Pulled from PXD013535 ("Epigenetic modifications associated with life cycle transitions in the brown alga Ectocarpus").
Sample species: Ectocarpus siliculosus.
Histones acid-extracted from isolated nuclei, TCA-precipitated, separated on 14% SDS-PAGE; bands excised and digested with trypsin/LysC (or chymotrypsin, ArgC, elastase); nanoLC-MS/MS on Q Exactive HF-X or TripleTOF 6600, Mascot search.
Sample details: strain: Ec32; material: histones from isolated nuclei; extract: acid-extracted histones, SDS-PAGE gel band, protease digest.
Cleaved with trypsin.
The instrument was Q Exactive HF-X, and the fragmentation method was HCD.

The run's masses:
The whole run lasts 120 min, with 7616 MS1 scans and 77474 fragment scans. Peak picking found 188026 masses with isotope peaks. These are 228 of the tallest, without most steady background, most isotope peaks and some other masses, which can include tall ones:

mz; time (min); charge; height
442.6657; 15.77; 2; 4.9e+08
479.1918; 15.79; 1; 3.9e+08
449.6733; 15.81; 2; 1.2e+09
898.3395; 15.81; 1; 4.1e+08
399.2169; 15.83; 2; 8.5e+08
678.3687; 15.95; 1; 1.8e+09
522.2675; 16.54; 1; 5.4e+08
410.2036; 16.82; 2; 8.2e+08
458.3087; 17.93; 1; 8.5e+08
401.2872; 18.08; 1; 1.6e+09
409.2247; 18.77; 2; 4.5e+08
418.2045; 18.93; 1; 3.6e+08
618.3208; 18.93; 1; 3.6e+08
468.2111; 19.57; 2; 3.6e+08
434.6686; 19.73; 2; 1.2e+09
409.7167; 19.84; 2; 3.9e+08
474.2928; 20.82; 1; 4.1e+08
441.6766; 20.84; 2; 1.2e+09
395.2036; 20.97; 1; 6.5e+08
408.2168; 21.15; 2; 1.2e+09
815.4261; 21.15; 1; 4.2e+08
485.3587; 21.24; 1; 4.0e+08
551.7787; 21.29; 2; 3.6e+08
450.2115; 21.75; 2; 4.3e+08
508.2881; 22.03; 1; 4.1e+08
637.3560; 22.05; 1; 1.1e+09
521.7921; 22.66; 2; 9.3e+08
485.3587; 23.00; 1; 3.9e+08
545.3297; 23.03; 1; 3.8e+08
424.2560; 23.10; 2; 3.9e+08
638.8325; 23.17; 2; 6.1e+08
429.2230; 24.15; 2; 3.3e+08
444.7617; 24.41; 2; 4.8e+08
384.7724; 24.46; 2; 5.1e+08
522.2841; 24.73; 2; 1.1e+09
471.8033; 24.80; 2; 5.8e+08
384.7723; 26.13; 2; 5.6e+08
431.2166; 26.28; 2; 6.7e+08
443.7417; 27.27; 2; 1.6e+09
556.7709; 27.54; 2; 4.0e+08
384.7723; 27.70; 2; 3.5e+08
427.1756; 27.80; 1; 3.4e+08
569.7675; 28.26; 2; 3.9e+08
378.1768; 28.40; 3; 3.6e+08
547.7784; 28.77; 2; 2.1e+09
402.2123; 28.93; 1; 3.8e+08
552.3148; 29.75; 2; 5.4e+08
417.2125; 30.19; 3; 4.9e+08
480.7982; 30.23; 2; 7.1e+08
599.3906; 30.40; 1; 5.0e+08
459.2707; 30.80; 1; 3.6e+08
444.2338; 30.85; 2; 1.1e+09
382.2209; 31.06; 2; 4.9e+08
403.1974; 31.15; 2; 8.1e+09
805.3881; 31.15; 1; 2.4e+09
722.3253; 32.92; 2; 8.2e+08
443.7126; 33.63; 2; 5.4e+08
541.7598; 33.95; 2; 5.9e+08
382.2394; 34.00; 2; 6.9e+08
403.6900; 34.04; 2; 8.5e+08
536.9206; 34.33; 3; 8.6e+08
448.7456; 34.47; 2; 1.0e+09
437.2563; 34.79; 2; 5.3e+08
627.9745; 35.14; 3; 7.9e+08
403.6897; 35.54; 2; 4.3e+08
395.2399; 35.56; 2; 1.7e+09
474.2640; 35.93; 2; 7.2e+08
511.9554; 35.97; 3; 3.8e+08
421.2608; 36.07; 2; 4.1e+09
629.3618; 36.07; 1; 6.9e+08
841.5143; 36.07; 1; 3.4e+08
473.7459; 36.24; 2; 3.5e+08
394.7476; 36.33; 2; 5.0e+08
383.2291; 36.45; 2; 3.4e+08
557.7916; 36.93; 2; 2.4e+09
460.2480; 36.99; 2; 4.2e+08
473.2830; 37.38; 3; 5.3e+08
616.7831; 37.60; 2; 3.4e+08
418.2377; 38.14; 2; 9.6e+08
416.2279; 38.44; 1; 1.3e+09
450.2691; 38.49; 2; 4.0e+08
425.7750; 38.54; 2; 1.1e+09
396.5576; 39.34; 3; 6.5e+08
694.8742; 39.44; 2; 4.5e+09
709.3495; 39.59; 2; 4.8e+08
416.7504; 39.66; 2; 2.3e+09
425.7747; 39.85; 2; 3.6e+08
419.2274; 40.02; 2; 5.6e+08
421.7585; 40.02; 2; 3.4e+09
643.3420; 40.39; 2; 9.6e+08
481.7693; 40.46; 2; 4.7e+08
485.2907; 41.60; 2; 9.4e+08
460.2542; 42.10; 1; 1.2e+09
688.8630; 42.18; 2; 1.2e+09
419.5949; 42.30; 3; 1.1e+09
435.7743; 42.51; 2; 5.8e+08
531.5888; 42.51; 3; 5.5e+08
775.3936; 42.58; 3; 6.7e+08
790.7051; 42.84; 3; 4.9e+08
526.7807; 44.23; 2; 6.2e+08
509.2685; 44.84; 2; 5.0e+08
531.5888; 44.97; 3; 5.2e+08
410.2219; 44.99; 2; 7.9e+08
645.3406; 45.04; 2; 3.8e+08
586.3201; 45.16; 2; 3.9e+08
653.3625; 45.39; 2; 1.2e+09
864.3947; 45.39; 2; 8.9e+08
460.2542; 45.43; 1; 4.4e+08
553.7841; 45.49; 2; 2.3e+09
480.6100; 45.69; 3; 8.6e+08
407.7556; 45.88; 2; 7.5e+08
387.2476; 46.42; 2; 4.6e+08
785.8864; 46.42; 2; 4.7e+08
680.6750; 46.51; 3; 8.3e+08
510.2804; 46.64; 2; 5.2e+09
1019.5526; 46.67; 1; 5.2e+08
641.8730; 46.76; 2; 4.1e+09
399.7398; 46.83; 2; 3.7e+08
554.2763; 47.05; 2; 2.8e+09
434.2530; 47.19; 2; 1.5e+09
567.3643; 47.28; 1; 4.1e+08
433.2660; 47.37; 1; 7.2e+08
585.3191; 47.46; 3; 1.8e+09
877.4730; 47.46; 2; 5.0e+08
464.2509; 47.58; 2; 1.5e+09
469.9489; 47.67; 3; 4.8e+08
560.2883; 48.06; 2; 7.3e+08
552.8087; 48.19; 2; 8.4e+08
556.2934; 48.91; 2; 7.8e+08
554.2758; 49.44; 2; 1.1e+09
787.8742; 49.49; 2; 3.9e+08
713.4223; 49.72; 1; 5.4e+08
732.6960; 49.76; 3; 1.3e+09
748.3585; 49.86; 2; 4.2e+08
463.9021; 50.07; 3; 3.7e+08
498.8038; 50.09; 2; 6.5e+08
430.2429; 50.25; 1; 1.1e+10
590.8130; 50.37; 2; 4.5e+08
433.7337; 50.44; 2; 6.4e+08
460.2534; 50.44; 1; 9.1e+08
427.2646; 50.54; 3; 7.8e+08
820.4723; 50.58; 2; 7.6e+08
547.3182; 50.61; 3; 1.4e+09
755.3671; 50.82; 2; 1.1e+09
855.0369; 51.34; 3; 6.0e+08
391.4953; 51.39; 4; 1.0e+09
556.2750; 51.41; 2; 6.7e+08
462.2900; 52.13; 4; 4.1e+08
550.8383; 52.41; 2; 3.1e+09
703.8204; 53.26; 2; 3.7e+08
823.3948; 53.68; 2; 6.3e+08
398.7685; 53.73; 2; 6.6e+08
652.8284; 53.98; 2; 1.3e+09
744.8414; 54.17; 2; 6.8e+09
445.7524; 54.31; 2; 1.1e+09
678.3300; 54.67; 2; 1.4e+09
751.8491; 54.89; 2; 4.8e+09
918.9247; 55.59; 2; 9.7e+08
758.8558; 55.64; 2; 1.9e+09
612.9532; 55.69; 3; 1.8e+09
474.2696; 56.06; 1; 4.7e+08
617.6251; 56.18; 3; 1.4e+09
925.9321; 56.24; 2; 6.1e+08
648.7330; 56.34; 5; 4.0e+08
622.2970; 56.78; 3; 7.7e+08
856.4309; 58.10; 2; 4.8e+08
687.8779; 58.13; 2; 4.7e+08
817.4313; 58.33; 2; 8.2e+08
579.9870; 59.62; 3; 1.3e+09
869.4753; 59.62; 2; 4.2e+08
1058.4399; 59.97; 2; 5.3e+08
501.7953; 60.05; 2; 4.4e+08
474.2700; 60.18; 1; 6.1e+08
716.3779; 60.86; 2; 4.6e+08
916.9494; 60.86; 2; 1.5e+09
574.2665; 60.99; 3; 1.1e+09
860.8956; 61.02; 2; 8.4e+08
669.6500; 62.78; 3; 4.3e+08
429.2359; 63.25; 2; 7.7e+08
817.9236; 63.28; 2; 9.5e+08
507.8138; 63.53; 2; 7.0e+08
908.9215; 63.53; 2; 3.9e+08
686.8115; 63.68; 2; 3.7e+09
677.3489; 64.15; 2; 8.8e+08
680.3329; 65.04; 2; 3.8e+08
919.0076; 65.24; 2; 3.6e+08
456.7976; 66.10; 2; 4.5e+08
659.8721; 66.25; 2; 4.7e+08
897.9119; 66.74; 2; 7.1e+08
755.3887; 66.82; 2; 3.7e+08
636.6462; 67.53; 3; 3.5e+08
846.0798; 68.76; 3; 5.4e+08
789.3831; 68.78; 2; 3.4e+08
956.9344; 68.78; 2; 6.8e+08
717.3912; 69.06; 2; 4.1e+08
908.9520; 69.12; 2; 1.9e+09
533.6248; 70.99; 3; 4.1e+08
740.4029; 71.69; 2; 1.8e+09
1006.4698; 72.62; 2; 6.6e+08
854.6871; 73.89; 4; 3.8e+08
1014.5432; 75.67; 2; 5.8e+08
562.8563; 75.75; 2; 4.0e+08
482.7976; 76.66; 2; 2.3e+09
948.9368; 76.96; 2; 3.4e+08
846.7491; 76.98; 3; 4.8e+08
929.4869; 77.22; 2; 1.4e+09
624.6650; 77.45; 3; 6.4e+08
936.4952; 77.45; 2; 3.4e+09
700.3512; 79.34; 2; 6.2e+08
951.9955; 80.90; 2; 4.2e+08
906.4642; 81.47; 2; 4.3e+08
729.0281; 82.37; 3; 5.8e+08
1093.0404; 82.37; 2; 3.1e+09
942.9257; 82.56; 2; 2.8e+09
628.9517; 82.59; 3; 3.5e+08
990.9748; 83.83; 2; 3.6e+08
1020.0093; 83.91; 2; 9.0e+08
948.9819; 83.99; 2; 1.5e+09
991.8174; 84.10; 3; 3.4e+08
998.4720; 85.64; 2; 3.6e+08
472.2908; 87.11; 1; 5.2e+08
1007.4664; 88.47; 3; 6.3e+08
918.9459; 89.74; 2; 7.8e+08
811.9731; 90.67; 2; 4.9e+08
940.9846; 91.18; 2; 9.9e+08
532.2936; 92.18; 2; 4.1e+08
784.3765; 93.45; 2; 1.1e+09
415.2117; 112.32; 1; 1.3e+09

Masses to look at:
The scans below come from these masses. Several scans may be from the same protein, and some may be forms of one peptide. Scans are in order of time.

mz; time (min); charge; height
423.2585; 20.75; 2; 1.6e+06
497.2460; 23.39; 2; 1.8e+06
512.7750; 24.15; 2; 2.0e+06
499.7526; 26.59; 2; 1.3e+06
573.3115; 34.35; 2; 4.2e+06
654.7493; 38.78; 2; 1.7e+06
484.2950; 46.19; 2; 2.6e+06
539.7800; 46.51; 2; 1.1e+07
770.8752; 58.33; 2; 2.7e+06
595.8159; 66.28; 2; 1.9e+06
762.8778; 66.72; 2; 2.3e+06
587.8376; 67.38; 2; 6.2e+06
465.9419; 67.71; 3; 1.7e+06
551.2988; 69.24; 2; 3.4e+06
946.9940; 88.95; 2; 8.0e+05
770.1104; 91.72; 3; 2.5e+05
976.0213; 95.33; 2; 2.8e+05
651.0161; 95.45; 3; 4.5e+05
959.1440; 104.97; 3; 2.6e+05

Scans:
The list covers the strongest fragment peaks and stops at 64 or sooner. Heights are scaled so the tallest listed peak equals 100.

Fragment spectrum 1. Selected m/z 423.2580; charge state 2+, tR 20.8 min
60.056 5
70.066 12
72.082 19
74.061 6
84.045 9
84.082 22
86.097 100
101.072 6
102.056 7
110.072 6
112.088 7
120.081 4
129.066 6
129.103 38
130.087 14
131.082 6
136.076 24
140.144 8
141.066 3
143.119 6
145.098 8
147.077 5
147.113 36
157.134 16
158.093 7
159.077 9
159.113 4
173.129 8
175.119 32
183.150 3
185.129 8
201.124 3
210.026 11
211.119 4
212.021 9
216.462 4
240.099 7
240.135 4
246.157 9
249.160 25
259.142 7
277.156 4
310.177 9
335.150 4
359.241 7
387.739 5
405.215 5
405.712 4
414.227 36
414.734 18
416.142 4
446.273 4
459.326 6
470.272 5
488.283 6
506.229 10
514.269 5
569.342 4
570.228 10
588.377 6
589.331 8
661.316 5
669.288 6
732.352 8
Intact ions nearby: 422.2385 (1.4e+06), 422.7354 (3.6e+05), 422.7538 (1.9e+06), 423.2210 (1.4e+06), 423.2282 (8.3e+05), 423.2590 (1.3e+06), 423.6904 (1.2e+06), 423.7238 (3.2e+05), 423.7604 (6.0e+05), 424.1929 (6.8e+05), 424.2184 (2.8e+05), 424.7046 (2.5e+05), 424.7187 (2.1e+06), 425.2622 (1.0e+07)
Proposed sequence: KEEAIKK
Confidence in the match: toss-up
Other candidates: none
From: Uncharacterized protein (Esi_0006_0078, D8LQF6), if the peptide is right
Matched peaks:
y1	147.113
y4	459.326
y5	588.377
y1-H2O	129.103
y1-NH3	130.087
b2-H2O	240.135
b5-H2O^2	277.156
imm E-H2O	84.045
imm K-NH3	84.082
imm L/I	86.097
imm E	102.056

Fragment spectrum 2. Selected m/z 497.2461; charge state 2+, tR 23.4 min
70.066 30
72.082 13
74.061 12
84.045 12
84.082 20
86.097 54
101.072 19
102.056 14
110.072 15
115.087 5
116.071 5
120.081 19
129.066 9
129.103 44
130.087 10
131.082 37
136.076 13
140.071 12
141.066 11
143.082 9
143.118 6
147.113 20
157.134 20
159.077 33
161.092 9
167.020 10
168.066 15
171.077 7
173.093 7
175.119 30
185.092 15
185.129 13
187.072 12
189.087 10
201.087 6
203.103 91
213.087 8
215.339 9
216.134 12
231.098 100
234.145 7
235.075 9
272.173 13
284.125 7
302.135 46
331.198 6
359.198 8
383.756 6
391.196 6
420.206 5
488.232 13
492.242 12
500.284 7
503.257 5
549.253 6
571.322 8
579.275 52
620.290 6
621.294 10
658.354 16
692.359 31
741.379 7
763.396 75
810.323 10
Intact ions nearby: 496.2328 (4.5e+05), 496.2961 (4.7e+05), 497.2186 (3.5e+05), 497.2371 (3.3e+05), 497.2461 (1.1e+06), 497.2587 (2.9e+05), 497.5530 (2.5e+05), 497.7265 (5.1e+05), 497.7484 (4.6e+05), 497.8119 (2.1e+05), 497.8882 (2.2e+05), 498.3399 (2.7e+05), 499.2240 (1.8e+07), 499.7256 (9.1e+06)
Proposed sequence: TEALSTSER
Confidence in the match: near certain
Other candidates: none
From: Uncharacterized protein (Esi_0166_0071, D7FMD3)
Matched peaks:
y1	175.119
y3	391.196
y4	492.242
y5	579.275
y6	692.359
y7	763.396
b2	231.098
b3	302.135
b2-H2O	213.087
b3-H2O	284.125
a1	74.061
a2	203.103
int AL-CO	157.134
int ST-CO	161.092
int ST-H2O	171.077
int EA-CO	173.093
int AL	185.129
int ST	189.087
int EA	201.087
imm E-H2O	84.045
imm L/I	86.097
imm E	102.056

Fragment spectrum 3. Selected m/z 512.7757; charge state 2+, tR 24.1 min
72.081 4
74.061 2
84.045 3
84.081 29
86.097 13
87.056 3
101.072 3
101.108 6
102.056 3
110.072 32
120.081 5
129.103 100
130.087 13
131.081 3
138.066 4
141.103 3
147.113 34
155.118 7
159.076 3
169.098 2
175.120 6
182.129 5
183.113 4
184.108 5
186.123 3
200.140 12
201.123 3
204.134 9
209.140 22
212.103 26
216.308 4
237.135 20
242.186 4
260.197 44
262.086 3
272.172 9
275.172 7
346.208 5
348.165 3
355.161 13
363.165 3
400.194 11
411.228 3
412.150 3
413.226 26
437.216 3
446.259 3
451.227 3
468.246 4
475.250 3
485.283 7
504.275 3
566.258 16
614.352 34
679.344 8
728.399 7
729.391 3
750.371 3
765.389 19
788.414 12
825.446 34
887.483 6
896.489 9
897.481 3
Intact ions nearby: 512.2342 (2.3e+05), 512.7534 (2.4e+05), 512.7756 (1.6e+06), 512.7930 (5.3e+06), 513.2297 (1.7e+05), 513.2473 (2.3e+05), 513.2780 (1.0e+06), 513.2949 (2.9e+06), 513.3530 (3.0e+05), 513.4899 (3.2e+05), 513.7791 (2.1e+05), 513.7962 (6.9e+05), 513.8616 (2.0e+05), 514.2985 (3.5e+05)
Proposed sequence: HVEALEAAGK
Confidence in the match: near certain
Other candidates: none
From: Uncharacterized protein (Esi_0166_0071, D7FMD3)
Matched peaks:
y1	147.113
y2	204.134
y3	275.172
y4	346.208
y5	475.250
y8	788.414
y9	887.483
b2	237.135
b4	437.216
b6	679.344
b7	750.371
y1-H2O	129.103
y1-NH3	130.087
y2-H2O	186.123
b3-H2O	348.165
a2	209.140
imm V	72.081
imm E-H2O	84.045
imm K-NH3	84.081
imm L/I	86.097
imm K	101.108
imm E	102.056
imm H	110.072
Probable co-eluting peptide: KAPNPAADIK [z=2] - b2 200.140, y2 260.197, y4 446.259, y6 614.352, y7 728.399, b8 765.389, y8 825.446, y9 896.489

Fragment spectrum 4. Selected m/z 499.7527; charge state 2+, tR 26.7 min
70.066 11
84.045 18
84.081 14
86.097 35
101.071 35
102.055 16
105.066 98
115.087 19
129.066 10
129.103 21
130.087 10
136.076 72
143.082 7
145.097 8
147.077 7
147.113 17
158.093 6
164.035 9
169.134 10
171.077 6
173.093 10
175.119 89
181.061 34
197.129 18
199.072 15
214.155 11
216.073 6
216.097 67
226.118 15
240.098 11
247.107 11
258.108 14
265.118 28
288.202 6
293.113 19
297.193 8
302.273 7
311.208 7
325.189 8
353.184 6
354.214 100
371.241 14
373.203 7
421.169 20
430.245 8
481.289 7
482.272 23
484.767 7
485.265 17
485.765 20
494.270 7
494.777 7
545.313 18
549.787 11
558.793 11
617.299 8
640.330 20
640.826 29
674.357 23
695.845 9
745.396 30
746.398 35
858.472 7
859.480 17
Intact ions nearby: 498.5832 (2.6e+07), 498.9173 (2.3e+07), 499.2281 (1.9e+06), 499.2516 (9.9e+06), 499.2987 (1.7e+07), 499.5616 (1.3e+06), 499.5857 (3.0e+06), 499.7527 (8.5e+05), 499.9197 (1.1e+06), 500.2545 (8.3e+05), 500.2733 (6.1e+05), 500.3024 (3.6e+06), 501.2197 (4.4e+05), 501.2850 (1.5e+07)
Proposed sequence: none found

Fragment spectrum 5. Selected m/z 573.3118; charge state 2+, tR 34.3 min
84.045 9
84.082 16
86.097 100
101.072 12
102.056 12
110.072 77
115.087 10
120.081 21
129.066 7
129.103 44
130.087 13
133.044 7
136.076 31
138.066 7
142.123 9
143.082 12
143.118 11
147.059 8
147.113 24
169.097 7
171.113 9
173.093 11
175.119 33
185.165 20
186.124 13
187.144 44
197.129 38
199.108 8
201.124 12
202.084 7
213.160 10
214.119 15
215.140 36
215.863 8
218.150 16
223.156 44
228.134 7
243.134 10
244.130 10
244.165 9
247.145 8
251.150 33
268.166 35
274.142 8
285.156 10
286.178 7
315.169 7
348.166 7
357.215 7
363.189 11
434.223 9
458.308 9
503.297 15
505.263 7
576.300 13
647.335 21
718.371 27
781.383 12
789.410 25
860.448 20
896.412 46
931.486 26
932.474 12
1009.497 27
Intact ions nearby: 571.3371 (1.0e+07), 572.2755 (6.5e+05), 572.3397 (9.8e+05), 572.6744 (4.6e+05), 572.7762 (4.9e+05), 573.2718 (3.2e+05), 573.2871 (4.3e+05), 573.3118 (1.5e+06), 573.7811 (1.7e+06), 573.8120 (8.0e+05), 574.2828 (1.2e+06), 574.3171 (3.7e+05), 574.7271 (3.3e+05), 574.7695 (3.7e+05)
Proposed sequence: LTAAAAAAAASEK
Confidence in the match: near certain
Other candidates: none
From: Uncharacterized protein (Esi_0166_0071, D7FMD3)
Matched peaks:
y1	147.113
y3	363.189
y4	434.223
y5	505.263
y6	576.300
y7	647.335
y8	718.371
y9	789.410
y10	860.448
y11	931.486
b2	215.140
b3	286.178
b4	357.215
y1-H2O	129.103
y1-NH3	130.087
y7-H2O^2	315.169
b2-H2O	197.129
b3-H2O	268.166
a2	187.144
int AAA	214.119
int TAA	244.130
int AAAA	285.156
imm E-H2O	84.045
imm K-NH3	84.082
imm L/I	86.097
imm E	102.056
Probable co-eluting peptide: HLDYDQLSR [z=2] - y1 175.119, b2 251.150, y4 503.297, y6 781.383, y7 896.412, y8 1009.497

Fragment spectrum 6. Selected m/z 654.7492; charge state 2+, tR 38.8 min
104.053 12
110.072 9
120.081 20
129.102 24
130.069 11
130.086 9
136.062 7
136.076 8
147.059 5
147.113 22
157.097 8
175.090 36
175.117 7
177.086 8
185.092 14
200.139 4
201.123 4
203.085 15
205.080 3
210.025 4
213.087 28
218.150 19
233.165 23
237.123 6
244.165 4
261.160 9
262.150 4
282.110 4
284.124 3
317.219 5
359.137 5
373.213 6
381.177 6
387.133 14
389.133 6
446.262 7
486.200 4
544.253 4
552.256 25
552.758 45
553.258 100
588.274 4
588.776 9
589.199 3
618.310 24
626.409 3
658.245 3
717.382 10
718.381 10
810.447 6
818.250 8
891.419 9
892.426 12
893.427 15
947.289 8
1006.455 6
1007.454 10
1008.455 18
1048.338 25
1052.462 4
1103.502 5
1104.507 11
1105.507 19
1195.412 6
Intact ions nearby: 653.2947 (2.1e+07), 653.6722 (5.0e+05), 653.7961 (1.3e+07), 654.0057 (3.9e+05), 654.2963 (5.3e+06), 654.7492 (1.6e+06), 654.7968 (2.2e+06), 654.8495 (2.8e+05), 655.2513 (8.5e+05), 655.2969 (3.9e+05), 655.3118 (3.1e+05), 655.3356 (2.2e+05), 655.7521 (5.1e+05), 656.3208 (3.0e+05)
Proposed sequence: none found

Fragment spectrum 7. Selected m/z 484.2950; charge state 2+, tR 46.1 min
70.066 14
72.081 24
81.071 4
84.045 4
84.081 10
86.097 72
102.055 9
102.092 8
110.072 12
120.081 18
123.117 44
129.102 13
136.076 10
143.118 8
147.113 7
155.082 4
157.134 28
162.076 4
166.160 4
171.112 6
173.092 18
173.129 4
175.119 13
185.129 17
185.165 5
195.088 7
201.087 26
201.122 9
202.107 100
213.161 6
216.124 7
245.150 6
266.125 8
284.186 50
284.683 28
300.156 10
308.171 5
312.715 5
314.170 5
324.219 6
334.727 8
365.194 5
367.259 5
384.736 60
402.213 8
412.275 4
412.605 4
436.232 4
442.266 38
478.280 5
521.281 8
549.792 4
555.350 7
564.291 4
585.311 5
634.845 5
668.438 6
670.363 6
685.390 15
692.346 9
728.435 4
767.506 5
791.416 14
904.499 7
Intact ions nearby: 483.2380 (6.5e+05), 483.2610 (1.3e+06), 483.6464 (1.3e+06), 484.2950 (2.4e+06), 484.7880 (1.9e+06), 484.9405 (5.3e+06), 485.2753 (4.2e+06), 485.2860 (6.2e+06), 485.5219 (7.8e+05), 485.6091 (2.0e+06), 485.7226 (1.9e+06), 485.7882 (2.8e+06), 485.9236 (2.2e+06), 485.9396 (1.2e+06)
Proposed sequence: AEVLLPPTK
Confidence in the match: near certain
Other candidates: none
From: Mg-protoporphyrin IX chelatase (CHLD, D7G476)
Matched peaks:
y1	147.113
y4	442.266
y5	555.350
y6	668.438
y7	767.506
b2	201.087
b3	300.156
y1-H2O	129.102
a2	173.092
imm P	70.066
imm V	72.081
imm E-H2O	84.045
imm K-NH3	84.081
imm L/I	86.097
imm E	102.055
Probable co-eluting peptide: LAVAGHLVQQNFR [z=3] - y1 175.119, b2 185.129, y3 436.232, y4 564.291, y5 692.346, y6 791.416, y7 904.499

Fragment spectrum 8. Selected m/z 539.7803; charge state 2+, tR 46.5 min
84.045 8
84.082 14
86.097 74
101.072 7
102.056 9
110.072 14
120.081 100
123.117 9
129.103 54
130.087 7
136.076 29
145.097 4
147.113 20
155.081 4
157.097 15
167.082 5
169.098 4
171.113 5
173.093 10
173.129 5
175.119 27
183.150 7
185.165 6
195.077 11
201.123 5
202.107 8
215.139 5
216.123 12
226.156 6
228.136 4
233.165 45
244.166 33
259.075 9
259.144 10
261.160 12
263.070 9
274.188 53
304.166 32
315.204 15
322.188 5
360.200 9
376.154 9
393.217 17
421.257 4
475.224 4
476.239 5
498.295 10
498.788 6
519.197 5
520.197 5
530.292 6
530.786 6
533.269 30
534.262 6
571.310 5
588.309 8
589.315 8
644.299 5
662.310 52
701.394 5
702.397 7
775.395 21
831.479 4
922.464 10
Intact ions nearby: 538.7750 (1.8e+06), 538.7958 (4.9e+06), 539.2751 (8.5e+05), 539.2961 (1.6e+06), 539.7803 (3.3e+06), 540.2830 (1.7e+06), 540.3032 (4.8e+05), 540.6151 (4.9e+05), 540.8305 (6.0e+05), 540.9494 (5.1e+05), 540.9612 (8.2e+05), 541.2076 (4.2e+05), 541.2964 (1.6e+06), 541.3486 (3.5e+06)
Proposed sequence: GVFIEGSDVR
Confidence in the match: near certain
Other candidates: none
From: Mg-protoporphyrin IX chelatase (CHLD, D7G476)
Matched peaks:
y1	175.119
y2	274.188
y5	533.269
y6	662.310
y7	775.395
y8	922.464
b2	157.097
b3	304.166
y6-H2O	644.299
a2	129.103
int FI-CO	233.165
int FI	261.160
imm E-H2O	84.045
imm L/I	86.097
imm E	102.056
imm F	120.081

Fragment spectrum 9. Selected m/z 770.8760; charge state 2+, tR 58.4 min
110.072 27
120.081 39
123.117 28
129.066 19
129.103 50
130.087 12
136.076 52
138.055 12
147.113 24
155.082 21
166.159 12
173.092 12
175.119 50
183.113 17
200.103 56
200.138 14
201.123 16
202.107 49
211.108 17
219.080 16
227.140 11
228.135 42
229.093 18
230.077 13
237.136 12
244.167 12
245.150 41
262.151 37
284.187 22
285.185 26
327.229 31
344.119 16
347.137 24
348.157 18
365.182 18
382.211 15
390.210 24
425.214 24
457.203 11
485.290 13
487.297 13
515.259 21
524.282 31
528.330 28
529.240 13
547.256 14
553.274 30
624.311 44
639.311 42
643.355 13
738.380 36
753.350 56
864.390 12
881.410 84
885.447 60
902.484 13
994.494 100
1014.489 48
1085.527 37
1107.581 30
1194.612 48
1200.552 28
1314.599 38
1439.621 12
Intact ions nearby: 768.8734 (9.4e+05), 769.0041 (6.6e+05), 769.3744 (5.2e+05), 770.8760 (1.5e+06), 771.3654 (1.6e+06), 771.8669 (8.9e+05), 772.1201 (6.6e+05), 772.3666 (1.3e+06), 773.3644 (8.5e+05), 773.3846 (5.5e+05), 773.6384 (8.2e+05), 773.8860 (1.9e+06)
Proposed sequence: GAAM(ox)SLLQEAYQSR
Confidence in the match: near certain
Other candidates: none
From: Mg-protoporphyrin IX chelatase (CHLD, D7G476)
Matched peaks:
y1	175.119
y2	262.151
y3	390.210
y4	553.274
y5	624.311
y6	753.350
y7	881.410
y8	994.494
y9	1107.581
y10	1194.612
b2	129.066
b3	200.103
b4	347.137
b6	547.256
y7-NH3	864.390
b6-H2O	529.240
int M(ox)SL	348.157
imm Y	136.076

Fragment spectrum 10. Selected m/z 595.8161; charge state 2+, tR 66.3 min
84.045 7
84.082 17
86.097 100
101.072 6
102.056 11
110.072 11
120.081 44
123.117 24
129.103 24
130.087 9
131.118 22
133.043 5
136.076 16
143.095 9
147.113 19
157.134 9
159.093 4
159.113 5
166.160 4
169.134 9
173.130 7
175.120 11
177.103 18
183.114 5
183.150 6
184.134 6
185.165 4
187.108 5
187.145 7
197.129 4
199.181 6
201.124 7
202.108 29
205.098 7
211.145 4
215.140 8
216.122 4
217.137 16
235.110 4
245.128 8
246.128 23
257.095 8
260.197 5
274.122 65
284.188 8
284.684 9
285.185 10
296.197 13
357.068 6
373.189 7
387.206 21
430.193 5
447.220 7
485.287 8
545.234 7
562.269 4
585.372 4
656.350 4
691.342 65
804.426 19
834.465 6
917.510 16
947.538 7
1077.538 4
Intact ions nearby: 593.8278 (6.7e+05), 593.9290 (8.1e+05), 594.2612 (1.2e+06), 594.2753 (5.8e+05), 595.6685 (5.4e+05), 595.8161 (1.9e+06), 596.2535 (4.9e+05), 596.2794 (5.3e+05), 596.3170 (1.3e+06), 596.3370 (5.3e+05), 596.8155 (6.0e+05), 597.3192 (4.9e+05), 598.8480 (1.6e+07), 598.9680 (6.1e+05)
Proposed sequence: IC(cam)IIPFQGDK
Confidence in the match: near certain
Other candidates: none
From: Mg-protoporphyrin IX chelatase (CHLD, D7G476)
Matched peaks:
y1	147.113
y4	447.220
y6	691.342
y7	804.426
y8	917.510
y9	1077.538
b2	274.122
b3	387.206
y1-H2O	129.103
y1-NH3	130.087
y4-NH3	430.193
a2	246.128
int IP-CO	183.150
int IP	211.145
int PF	245.128
int PFQ	373.189
int PFQGD	545.234
imm Q-NH3	84.045
imm K-NH3	84.082
imm L/I	86.097
imm Q	101.072
imm F	120.081
imm C(cam)	133.043

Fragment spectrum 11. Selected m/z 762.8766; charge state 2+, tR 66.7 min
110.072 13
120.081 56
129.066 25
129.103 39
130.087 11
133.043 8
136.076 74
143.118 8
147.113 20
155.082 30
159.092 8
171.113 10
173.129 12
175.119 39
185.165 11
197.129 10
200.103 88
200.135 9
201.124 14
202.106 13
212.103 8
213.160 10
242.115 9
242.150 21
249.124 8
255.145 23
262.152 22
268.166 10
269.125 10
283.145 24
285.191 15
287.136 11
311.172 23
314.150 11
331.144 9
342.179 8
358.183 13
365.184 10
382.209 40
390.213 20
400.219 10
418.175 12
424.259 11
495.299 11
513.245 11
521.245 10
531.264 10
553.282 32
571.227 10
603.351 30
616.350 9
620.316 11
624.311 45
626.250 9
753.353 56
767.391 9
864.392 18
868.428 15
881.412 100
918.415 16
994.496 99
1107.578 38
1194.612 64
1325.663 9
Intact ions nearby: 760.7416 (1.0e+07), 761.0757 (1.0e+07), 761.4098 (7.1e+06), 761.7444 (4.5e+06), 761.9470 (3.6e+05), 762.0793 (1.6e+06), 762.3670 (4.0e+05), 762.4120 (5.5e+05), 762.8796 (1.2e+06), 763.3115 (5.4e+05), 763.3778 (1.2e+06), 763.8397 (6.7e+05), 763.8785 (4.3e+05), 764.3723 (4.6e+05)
Against scan 9, the neutral mass is about 16.00 Da lighter. Recurring here: that scan's y2, y3, y5, y6, y7, y8, y9 and y10. Shifted by that mass: that scan's b4 to 331.144, b6 to 531.264.
Proposed sequence: GAAMSLLQEAYQSR
Confidence in the match: near certain
Other candidates: none
From: Mg-protoporphyrin IX chelatase (CHLD, D7G476)
Matched peaks:
y1	175.119
y2	262.152
y3	390.213
y5	624.311
y6	753.353
y7	881.412
y8	994.496
y9	1107.578
y10	1194.612
y11	1325.663
b2	129.066
b3	200.103
b4	331.144
b5	418.175
b6	531.264
y7-NH3	864.392
b6-H2O	513.245
int SL-CO	173.129
int SL	201.124
int LQ	242.150
imm Y	136.076

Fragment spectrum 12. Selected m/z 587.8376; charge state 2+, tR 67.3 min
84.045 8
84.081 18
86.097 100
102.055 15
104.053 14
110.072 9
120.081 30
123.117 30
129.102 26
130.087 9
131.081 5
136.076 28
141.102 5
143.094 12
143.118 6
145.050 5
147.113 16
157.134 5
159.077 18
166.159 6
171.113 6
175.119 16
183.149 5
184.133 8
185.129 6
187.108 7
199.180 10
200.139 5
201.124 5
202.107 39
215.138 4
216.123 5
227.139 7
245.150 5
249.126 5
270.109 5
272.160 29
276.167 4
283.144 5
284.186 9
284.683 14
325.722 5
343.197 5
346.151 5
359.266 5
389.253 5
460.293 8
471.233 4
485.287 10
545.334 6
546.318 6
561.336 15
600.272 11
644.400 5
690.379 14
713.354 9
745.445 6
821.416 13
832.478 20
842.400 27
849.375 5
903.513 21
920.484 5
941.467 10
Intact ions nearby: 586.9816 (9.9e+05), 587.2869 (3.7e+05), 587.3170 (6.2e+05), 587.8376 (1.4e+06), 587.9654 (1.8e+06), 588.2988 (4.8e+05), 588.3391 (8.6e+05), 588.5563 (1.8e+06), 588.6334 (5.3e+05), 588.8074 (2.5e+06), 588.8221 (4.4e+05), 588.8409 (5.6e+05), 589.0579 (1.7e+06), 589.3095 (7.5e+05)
Proposed sequence: TGLASTVADLVK
Confidence in the match: near certain
Other candidates: none
From: Uncharacterized protein (Esi_0166_0071, D7FMD3)
Matched peaks:
y1	147.113
y3	359.266
y5	545.334
y6	644.400
y7	745.445
y8	832.478
y9	903.513
b2	159.077
b3	272.160
b4	343.197
y1-H2O	129.102
y1-NH3	130.087
a2	131.081
imm K-NH3	84.081
imm L/I	86.097

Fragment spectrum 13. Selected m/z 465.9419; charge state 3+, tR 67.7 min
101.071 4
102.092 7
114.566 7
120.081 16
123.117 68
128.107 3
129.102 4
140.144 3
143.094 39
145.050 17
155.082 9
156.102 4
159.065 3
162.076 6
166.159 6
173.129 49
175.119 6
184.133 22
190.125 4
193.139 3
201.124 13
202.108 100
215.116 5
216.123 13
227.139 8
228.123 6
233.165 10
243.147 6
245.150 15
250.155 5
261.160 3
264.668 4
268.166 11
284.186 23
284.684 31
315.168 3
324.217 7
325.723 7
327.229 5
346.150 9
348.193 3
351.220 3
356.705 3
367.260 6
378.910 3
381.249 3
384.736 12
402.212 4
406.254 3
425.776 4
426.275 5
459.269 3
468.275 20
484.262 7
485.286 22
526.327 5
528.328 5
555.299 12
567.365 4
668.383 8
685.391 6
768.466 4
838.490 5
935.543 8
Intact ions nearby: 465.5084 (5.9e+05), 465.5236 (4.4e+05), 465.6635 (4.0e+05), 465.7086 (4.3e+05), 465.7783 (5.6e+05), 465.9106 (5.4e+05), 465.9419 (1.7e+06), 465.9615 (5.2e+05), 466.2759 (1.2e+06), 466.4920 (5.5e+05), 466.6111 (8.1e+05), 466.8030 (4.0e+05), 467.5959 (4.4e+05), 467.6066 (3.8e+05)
Proposed sequence: TVFLPGLLATAHR
Confidence in the match: near certain
Other candidates: none
From: Mg-protoporphyrin IX chelatase (CHLD, D7G476)
Matched peaks:
y1	175.119
y4	484.262
y5	555.299
y6	668.383
y8	838.490
y9	935.543
y9^2	468.275
b2	201.124
b3	348.193
y9-H2O^2	459.269
a2	173.129
int LPG	268.166
int LPGL	381.249
imm F	120.081

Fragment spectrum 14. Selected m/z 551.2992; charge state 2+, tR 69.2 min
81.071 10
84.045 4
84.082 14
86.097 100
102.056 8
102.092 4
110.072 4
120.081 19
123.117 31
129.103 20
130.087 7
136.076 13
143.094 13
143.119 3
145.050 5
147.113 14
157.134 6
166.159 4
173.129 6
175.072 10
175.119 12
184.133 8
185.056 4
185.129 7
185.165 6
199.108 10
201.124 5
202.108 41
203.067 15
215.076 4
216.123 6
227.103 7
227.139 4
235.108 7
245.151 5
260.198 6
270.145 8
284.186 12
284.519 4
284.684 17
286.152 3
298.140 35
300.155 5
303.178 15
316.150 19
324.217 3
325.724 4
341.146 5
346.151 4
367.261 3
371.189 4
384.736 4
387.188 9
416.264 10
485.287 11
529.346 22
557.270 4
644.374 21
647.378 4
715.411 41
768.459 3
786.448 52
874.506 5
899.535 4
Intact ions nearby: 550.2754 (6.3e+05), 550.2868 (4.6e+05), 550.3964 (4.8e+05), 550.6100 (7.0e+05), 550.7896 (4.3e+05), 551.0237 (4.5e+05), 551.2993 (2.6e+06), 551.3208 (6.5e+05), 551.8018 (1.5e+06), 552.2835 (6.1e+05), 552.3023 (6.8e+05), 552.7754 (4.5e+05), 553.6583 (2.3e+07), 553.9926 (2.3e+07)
Proposed sequence: DSLAGELIGAR
Confidence in the match: likely
Other candidates: DSLGAELIGAR [long shot]
Matched peaks, assuming the first:
y1	175.119
y3	303.178
y4	416.264
y5	529.346
y7	715.411
y8	786.448
y9	899.535
b2	203.067
b3	316.150
b4	387.188
y3-NH3	286.152
b2-H2O	185.056
b3-H2O	298.140
a2	175.072
int LA-CO	157.134
int SL-CO	173.129
int LA	185.129
int SL	201.124
int GEL	300.155
imm E-H2O	84.045
imm L/I	86.097
imm E	102.056

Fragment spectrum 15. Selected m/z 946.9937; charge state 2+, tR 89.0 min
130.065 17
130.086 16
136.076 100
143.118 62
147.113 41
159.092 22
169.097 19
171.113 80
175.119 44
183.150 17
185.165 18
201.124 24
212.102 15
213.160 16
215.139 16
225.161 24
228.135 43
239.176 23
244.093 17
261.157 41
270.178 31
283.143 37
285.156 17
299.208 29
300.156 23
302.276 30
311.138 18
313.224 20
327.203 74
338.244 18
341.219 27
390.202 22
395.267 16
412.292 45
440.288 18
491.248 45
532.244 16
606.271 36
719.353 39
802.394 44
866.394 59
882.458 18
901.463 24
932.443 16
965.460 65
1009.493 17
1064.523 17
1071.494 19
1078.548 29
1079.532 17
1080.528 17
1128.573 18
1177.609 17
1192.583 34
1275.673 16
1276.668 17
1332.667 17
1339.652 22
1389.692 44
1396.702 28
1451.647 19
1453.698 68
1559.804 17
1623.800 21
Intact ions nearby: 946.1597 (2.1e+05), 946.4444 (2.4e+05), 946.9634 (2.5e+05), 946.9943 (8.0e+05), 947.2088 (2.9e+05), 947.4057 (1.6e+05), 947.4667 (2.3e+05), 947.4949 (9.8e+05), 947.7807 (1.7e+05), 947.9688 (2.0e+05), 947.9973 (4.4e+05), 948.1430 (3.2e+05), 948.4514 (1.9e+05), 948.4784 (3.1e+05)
Proposed sequence: GLVGLGGFNLVM(ox)LDTENK
Confidence in the match: near certain
Other candidates: none
From: Mg-protoporphyrin IX chelatase (CHLD, D7G476)
Matched peaks:
y1	147.113
y2	261.157
y3	390.202
y4	491.248
y5	606.271
y6	719.353
y7	866.394
y8	965.460
y9	1078.548
y10	1192.583
y11	1339.652
y13	1453.698
y15	1623.800
b2	171.113
b3	270.178
b4	327.203
b5	440.288
y1-NH3	130.086
y7-CH4SO	802.394
y8-CH4SO	901.463
y13-CH4SO	1389.692
y15-CH4SO	1559.804
a2	143.118
a4	299.208
a5	412.292
int LV-CO	185.165
int LV	213.160
int NL	228.135
int EN	244.093
int GLGG	285.156

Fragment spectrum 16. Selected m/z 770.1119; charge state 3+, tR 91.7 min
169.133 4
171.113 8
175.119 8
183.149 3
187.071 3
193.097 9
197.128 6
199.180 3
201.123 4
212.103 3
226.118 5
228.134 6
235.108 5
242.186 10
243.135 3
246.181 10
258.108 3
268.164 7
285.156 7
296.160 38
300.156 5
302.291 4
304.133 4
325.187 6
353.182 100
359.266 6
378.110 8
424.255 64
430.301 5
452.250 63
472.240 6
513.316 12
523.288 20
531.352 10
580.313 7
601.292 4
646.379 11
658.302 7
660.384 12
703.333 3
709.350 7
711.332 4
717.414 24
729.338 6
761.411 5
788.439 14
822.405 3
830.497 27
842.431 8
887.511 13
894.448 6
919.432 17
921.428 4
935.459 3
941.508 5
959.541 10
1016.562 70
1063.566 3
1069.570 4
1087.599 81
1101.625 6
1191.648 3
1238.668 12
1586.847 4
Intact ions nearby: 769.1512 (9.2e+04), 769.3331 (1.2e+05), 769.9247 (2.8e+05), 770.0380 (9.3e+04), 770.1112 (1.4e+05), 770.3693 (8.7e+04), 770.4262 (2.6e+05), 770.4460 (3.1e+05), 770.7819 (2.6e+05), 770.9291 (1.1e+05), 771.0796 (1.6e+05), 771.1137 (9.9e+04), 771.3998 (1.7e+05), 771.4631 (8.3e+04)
Proposed sequence: LGNPVLKPFLQDVVQFGPLAR
Confidence in the match: very likely
Other candidates: none
From: Glycine/D-amino acid oxidase-like protein (Esi_0084_0099, D7G7P0)
Matched peaks:
y1	175.119
y5	513.316
y6	660.384
y7	788.439
y8	887.511
b2	171.113
b3	285.156

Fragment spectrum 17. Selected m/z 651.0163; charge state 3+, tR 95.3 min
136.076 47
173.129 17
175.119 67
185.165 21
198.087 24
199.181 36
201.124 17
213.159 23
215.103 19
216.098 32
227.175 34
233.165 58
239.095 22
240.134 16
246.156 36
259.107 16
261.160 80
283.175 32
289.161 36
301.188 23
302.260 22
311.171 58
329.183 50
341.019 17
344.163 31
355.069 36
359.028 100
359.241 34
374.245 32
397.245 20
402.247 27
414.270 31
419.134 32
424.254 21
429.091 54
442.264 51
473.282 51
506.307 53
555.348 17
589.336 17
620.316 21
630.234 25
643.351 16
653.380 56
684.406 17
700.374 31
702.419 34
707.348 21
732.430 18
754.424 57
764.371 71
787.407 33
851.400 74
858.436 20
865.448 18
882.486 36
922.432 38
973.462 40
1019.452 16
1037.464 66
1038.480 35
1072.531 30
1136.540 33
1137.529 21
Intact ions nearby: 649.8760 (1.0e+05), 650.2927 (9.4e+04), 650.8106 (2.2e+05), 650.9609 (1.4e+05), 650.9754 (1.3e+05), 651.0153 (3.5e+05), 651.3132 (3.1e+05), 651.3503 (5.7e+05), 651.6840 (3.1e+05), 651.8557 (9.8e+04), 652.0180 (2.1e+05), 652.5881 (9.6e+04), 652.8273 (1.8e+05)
Proposed sequence: AGSLIIFIVDASGSM(ox)ALNR
Confidence in the match: near certain
Other candidates: none
From: Mg-protoporphyrin IX chelatase (CHLD, D7G476)
Matched peaks:
y1	175.119
y2	289.161
y3	402.247
y4	473.282
y5	620.316
y6	707.348
y7	764.371
y8	851.400
y9	922.432
y10	1037.464
y11	1136.540
b3	216.098
b4	329.183
b5	442.264
b6	555.348
b7	702.419
y6-CH4SO	643.351
y7-CH4SO	700.374
y8-CH4SO	787.407
y9-CH4SO	858.436
y10-CH4SO	973.462
y10-H2O	1019.452
y11-CH4SO	1072.531
b3-H2O	198.087
b4-H2O	311.171
b5-H2O	424.254
b7-H2O	684.406
a4	301.188
a5	414.270
int IIF	374.245

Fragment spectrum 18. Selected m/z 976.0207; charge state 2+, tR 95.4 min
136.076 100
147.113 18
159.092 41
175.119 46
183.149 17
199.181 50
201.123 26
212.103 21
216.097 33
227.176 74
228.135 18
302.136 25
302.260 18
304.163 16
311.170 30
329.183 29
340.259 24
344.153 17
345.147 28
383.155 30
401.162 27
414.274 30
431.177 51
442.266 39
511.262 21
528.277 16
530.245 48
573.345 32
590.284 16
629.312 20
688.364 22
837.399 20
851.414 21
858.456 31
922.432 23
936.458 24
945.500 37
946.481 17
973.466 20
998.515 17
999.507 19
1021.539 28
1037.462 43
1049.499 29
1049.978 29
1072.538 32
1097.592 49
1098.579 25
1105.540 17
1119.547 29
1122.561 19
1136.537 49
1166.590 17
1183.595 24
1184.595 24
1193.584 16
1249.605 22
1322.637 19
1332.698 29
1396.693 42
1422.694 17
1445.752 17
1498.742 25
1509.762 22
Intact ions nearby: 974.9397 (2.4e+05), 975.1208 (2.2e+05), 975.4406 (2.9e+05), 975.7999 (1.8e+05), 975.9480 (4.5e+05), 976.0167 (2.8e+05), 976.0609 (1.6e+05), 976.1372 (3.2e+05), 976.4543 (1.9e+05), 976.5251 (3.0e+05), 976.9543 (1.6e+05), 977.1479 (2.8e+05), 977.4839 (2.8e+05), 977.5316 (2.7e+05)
The same neutral mass as scan 17, in a different charge state and at about the same time. Recurring here: scan 17's b3, b4, b5, y1, y8, y9, y10 and y11.
Proposed sequence: AGSLIIFIVDASGSM(ox)ALNR
Confidence in the match: near certain
Other candidates: none
From: Mg-protoporphyrin IX chelatase (CHLD, D7G476)
Matched peaks:
y1	175.119
y8	851.414
y9	922.432
y10	1037.462
y11	1136.537
y12	1249.605
y13	1396.693
y14	1509.762
b3	216.097
b4	329.183
b5	442.266
y10-CH4SO	973.466
y11-CH4SO	1072.538
y13-CH4SO	1332.698
b4-H2O	311.170
a5	414.274
int LII	340.259

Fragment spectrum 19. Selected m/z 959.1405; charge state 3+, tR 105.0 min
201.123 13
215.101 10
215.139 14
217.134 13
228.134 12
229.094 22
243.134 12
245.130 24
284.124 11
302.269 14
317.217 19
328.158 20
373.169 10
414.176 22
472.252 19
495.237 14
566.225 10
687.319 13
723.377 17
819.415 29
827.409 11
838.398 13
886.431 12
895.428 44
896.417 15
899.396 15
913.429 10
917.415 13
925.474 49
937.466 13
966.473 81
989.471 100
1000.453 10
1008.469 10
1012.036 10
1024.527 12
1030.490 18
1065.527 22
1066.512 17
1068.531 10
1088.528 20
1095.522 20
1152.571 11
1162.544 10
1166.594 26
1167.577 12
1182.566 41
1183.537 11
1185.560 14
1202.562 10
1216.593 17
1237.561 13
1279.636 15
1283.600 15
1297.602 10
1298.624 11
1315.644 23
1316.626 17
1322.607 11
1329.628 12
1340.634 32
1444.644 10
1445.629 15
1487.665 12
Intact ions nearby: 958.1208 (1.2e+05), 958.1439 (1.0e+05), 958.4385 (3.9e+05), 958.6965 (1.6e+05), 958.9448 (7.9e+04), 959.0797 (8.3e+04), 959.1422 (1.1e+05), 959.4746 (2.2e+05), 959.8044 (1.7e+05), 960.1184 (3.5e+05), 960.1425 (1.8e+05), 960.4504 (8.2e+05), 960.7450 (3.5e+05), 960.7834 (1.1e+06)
Proposed sequence: ELSDLETEIVDAPFVQVPLNVM(ox)EDR as its M+1 isotope
Confidence in the match: very likely
Other candidates: none
From: Mg-protoporphyrin IX chelatase (CHLD, D7G476)
Matched peaks:
y4	566.225
y8	989.471
y8^2	495.237
y9	1088.528
y10	1216.593
y23^2	1316.626
b2	243.134
b6	687.319
b8	917.415
b9	1030.490
b12	1315.644
y8-CH4SO	925.474
y11-NH3	1298.624
b8-H2O	899.396
b12-H2O	1297.602
a2	215.139
int DAP	284.124
int PFVQ	472.252

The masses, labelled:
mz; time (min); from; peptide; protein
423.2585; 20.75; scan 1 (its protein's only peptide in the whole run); KEEAIKK (only a guess); Uncharacterized protein (D8LQF6), if the peptide is right (rests on one peptide)
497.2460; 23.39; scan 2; TEALSTSER; Uncharacterized protein (D7FMD3)
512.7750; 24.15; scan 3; HVEALEAAGK; Uncharacterized protein (D7FMD3)
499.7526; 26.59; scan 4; unknown; -
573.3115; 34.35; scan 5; LTAAAAAAAASEK; Uncharacterized protein (D7FMD3)
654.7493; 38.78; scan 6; unknown; -
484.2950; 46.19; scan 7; AEVLLPPTK; CHLD
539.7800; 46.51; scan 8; GVFIEGSDVR; CHLD
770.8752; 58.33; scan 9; GAAM(ox)SLLQEAYQSR; CHLD
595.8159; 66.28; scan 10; IC(cam)IIPFQGDK; CHLD
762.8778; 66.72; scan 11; GAAMSLLQEAYQSR; CHLD
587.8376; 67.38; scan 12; TGLASTVADLVK; Uncharacterized protein (D7FMD3)
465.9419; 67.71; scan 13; TVFLPGLLATAHR; CHLD
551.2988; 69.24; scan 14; DSLAGELIGAR (uncertain); -
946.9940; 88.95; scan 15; GLVGLGGFNLVM(ox)LDTENK; CHLD
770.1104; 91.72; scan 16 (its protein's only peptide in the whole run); LGNPVLKPFLQDVVQFGPLAR; Glycine/D-amino acid oxidase-like protein (D7G7P0) (rests on one peptide)
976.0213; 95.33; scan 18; AGSLIIFIVDASGSM(ox)ALNR; CHLD
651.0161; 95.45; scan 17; AGSLIIFIVDASGSM(ox)ALNR; CHLD
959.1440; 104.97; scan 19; ELSDLETEIVDAPFVQVPLNVM(ox)EDR as its M+1 isotope; CHLD

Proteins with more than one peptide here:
- Scans 2, 3, 5 and 12: 4 peptides of Uncharacterized protein (Esi_0166_0071, D7FMD3). These scans cover residues 47-59, 135-143, 158-167 and 196-207 of its 335 residues.
- Scans 7, 8, 9, 10, 11, 13, 15, 17, 18 and 19: 8 peptides of Mg-protoporphyrin IX chelatase (CHLD, D7G476). These scans cover residues 94-118, 134-146, 480-489, 497-515, 521-534, 537-555 and 641-658 of its 698 residues.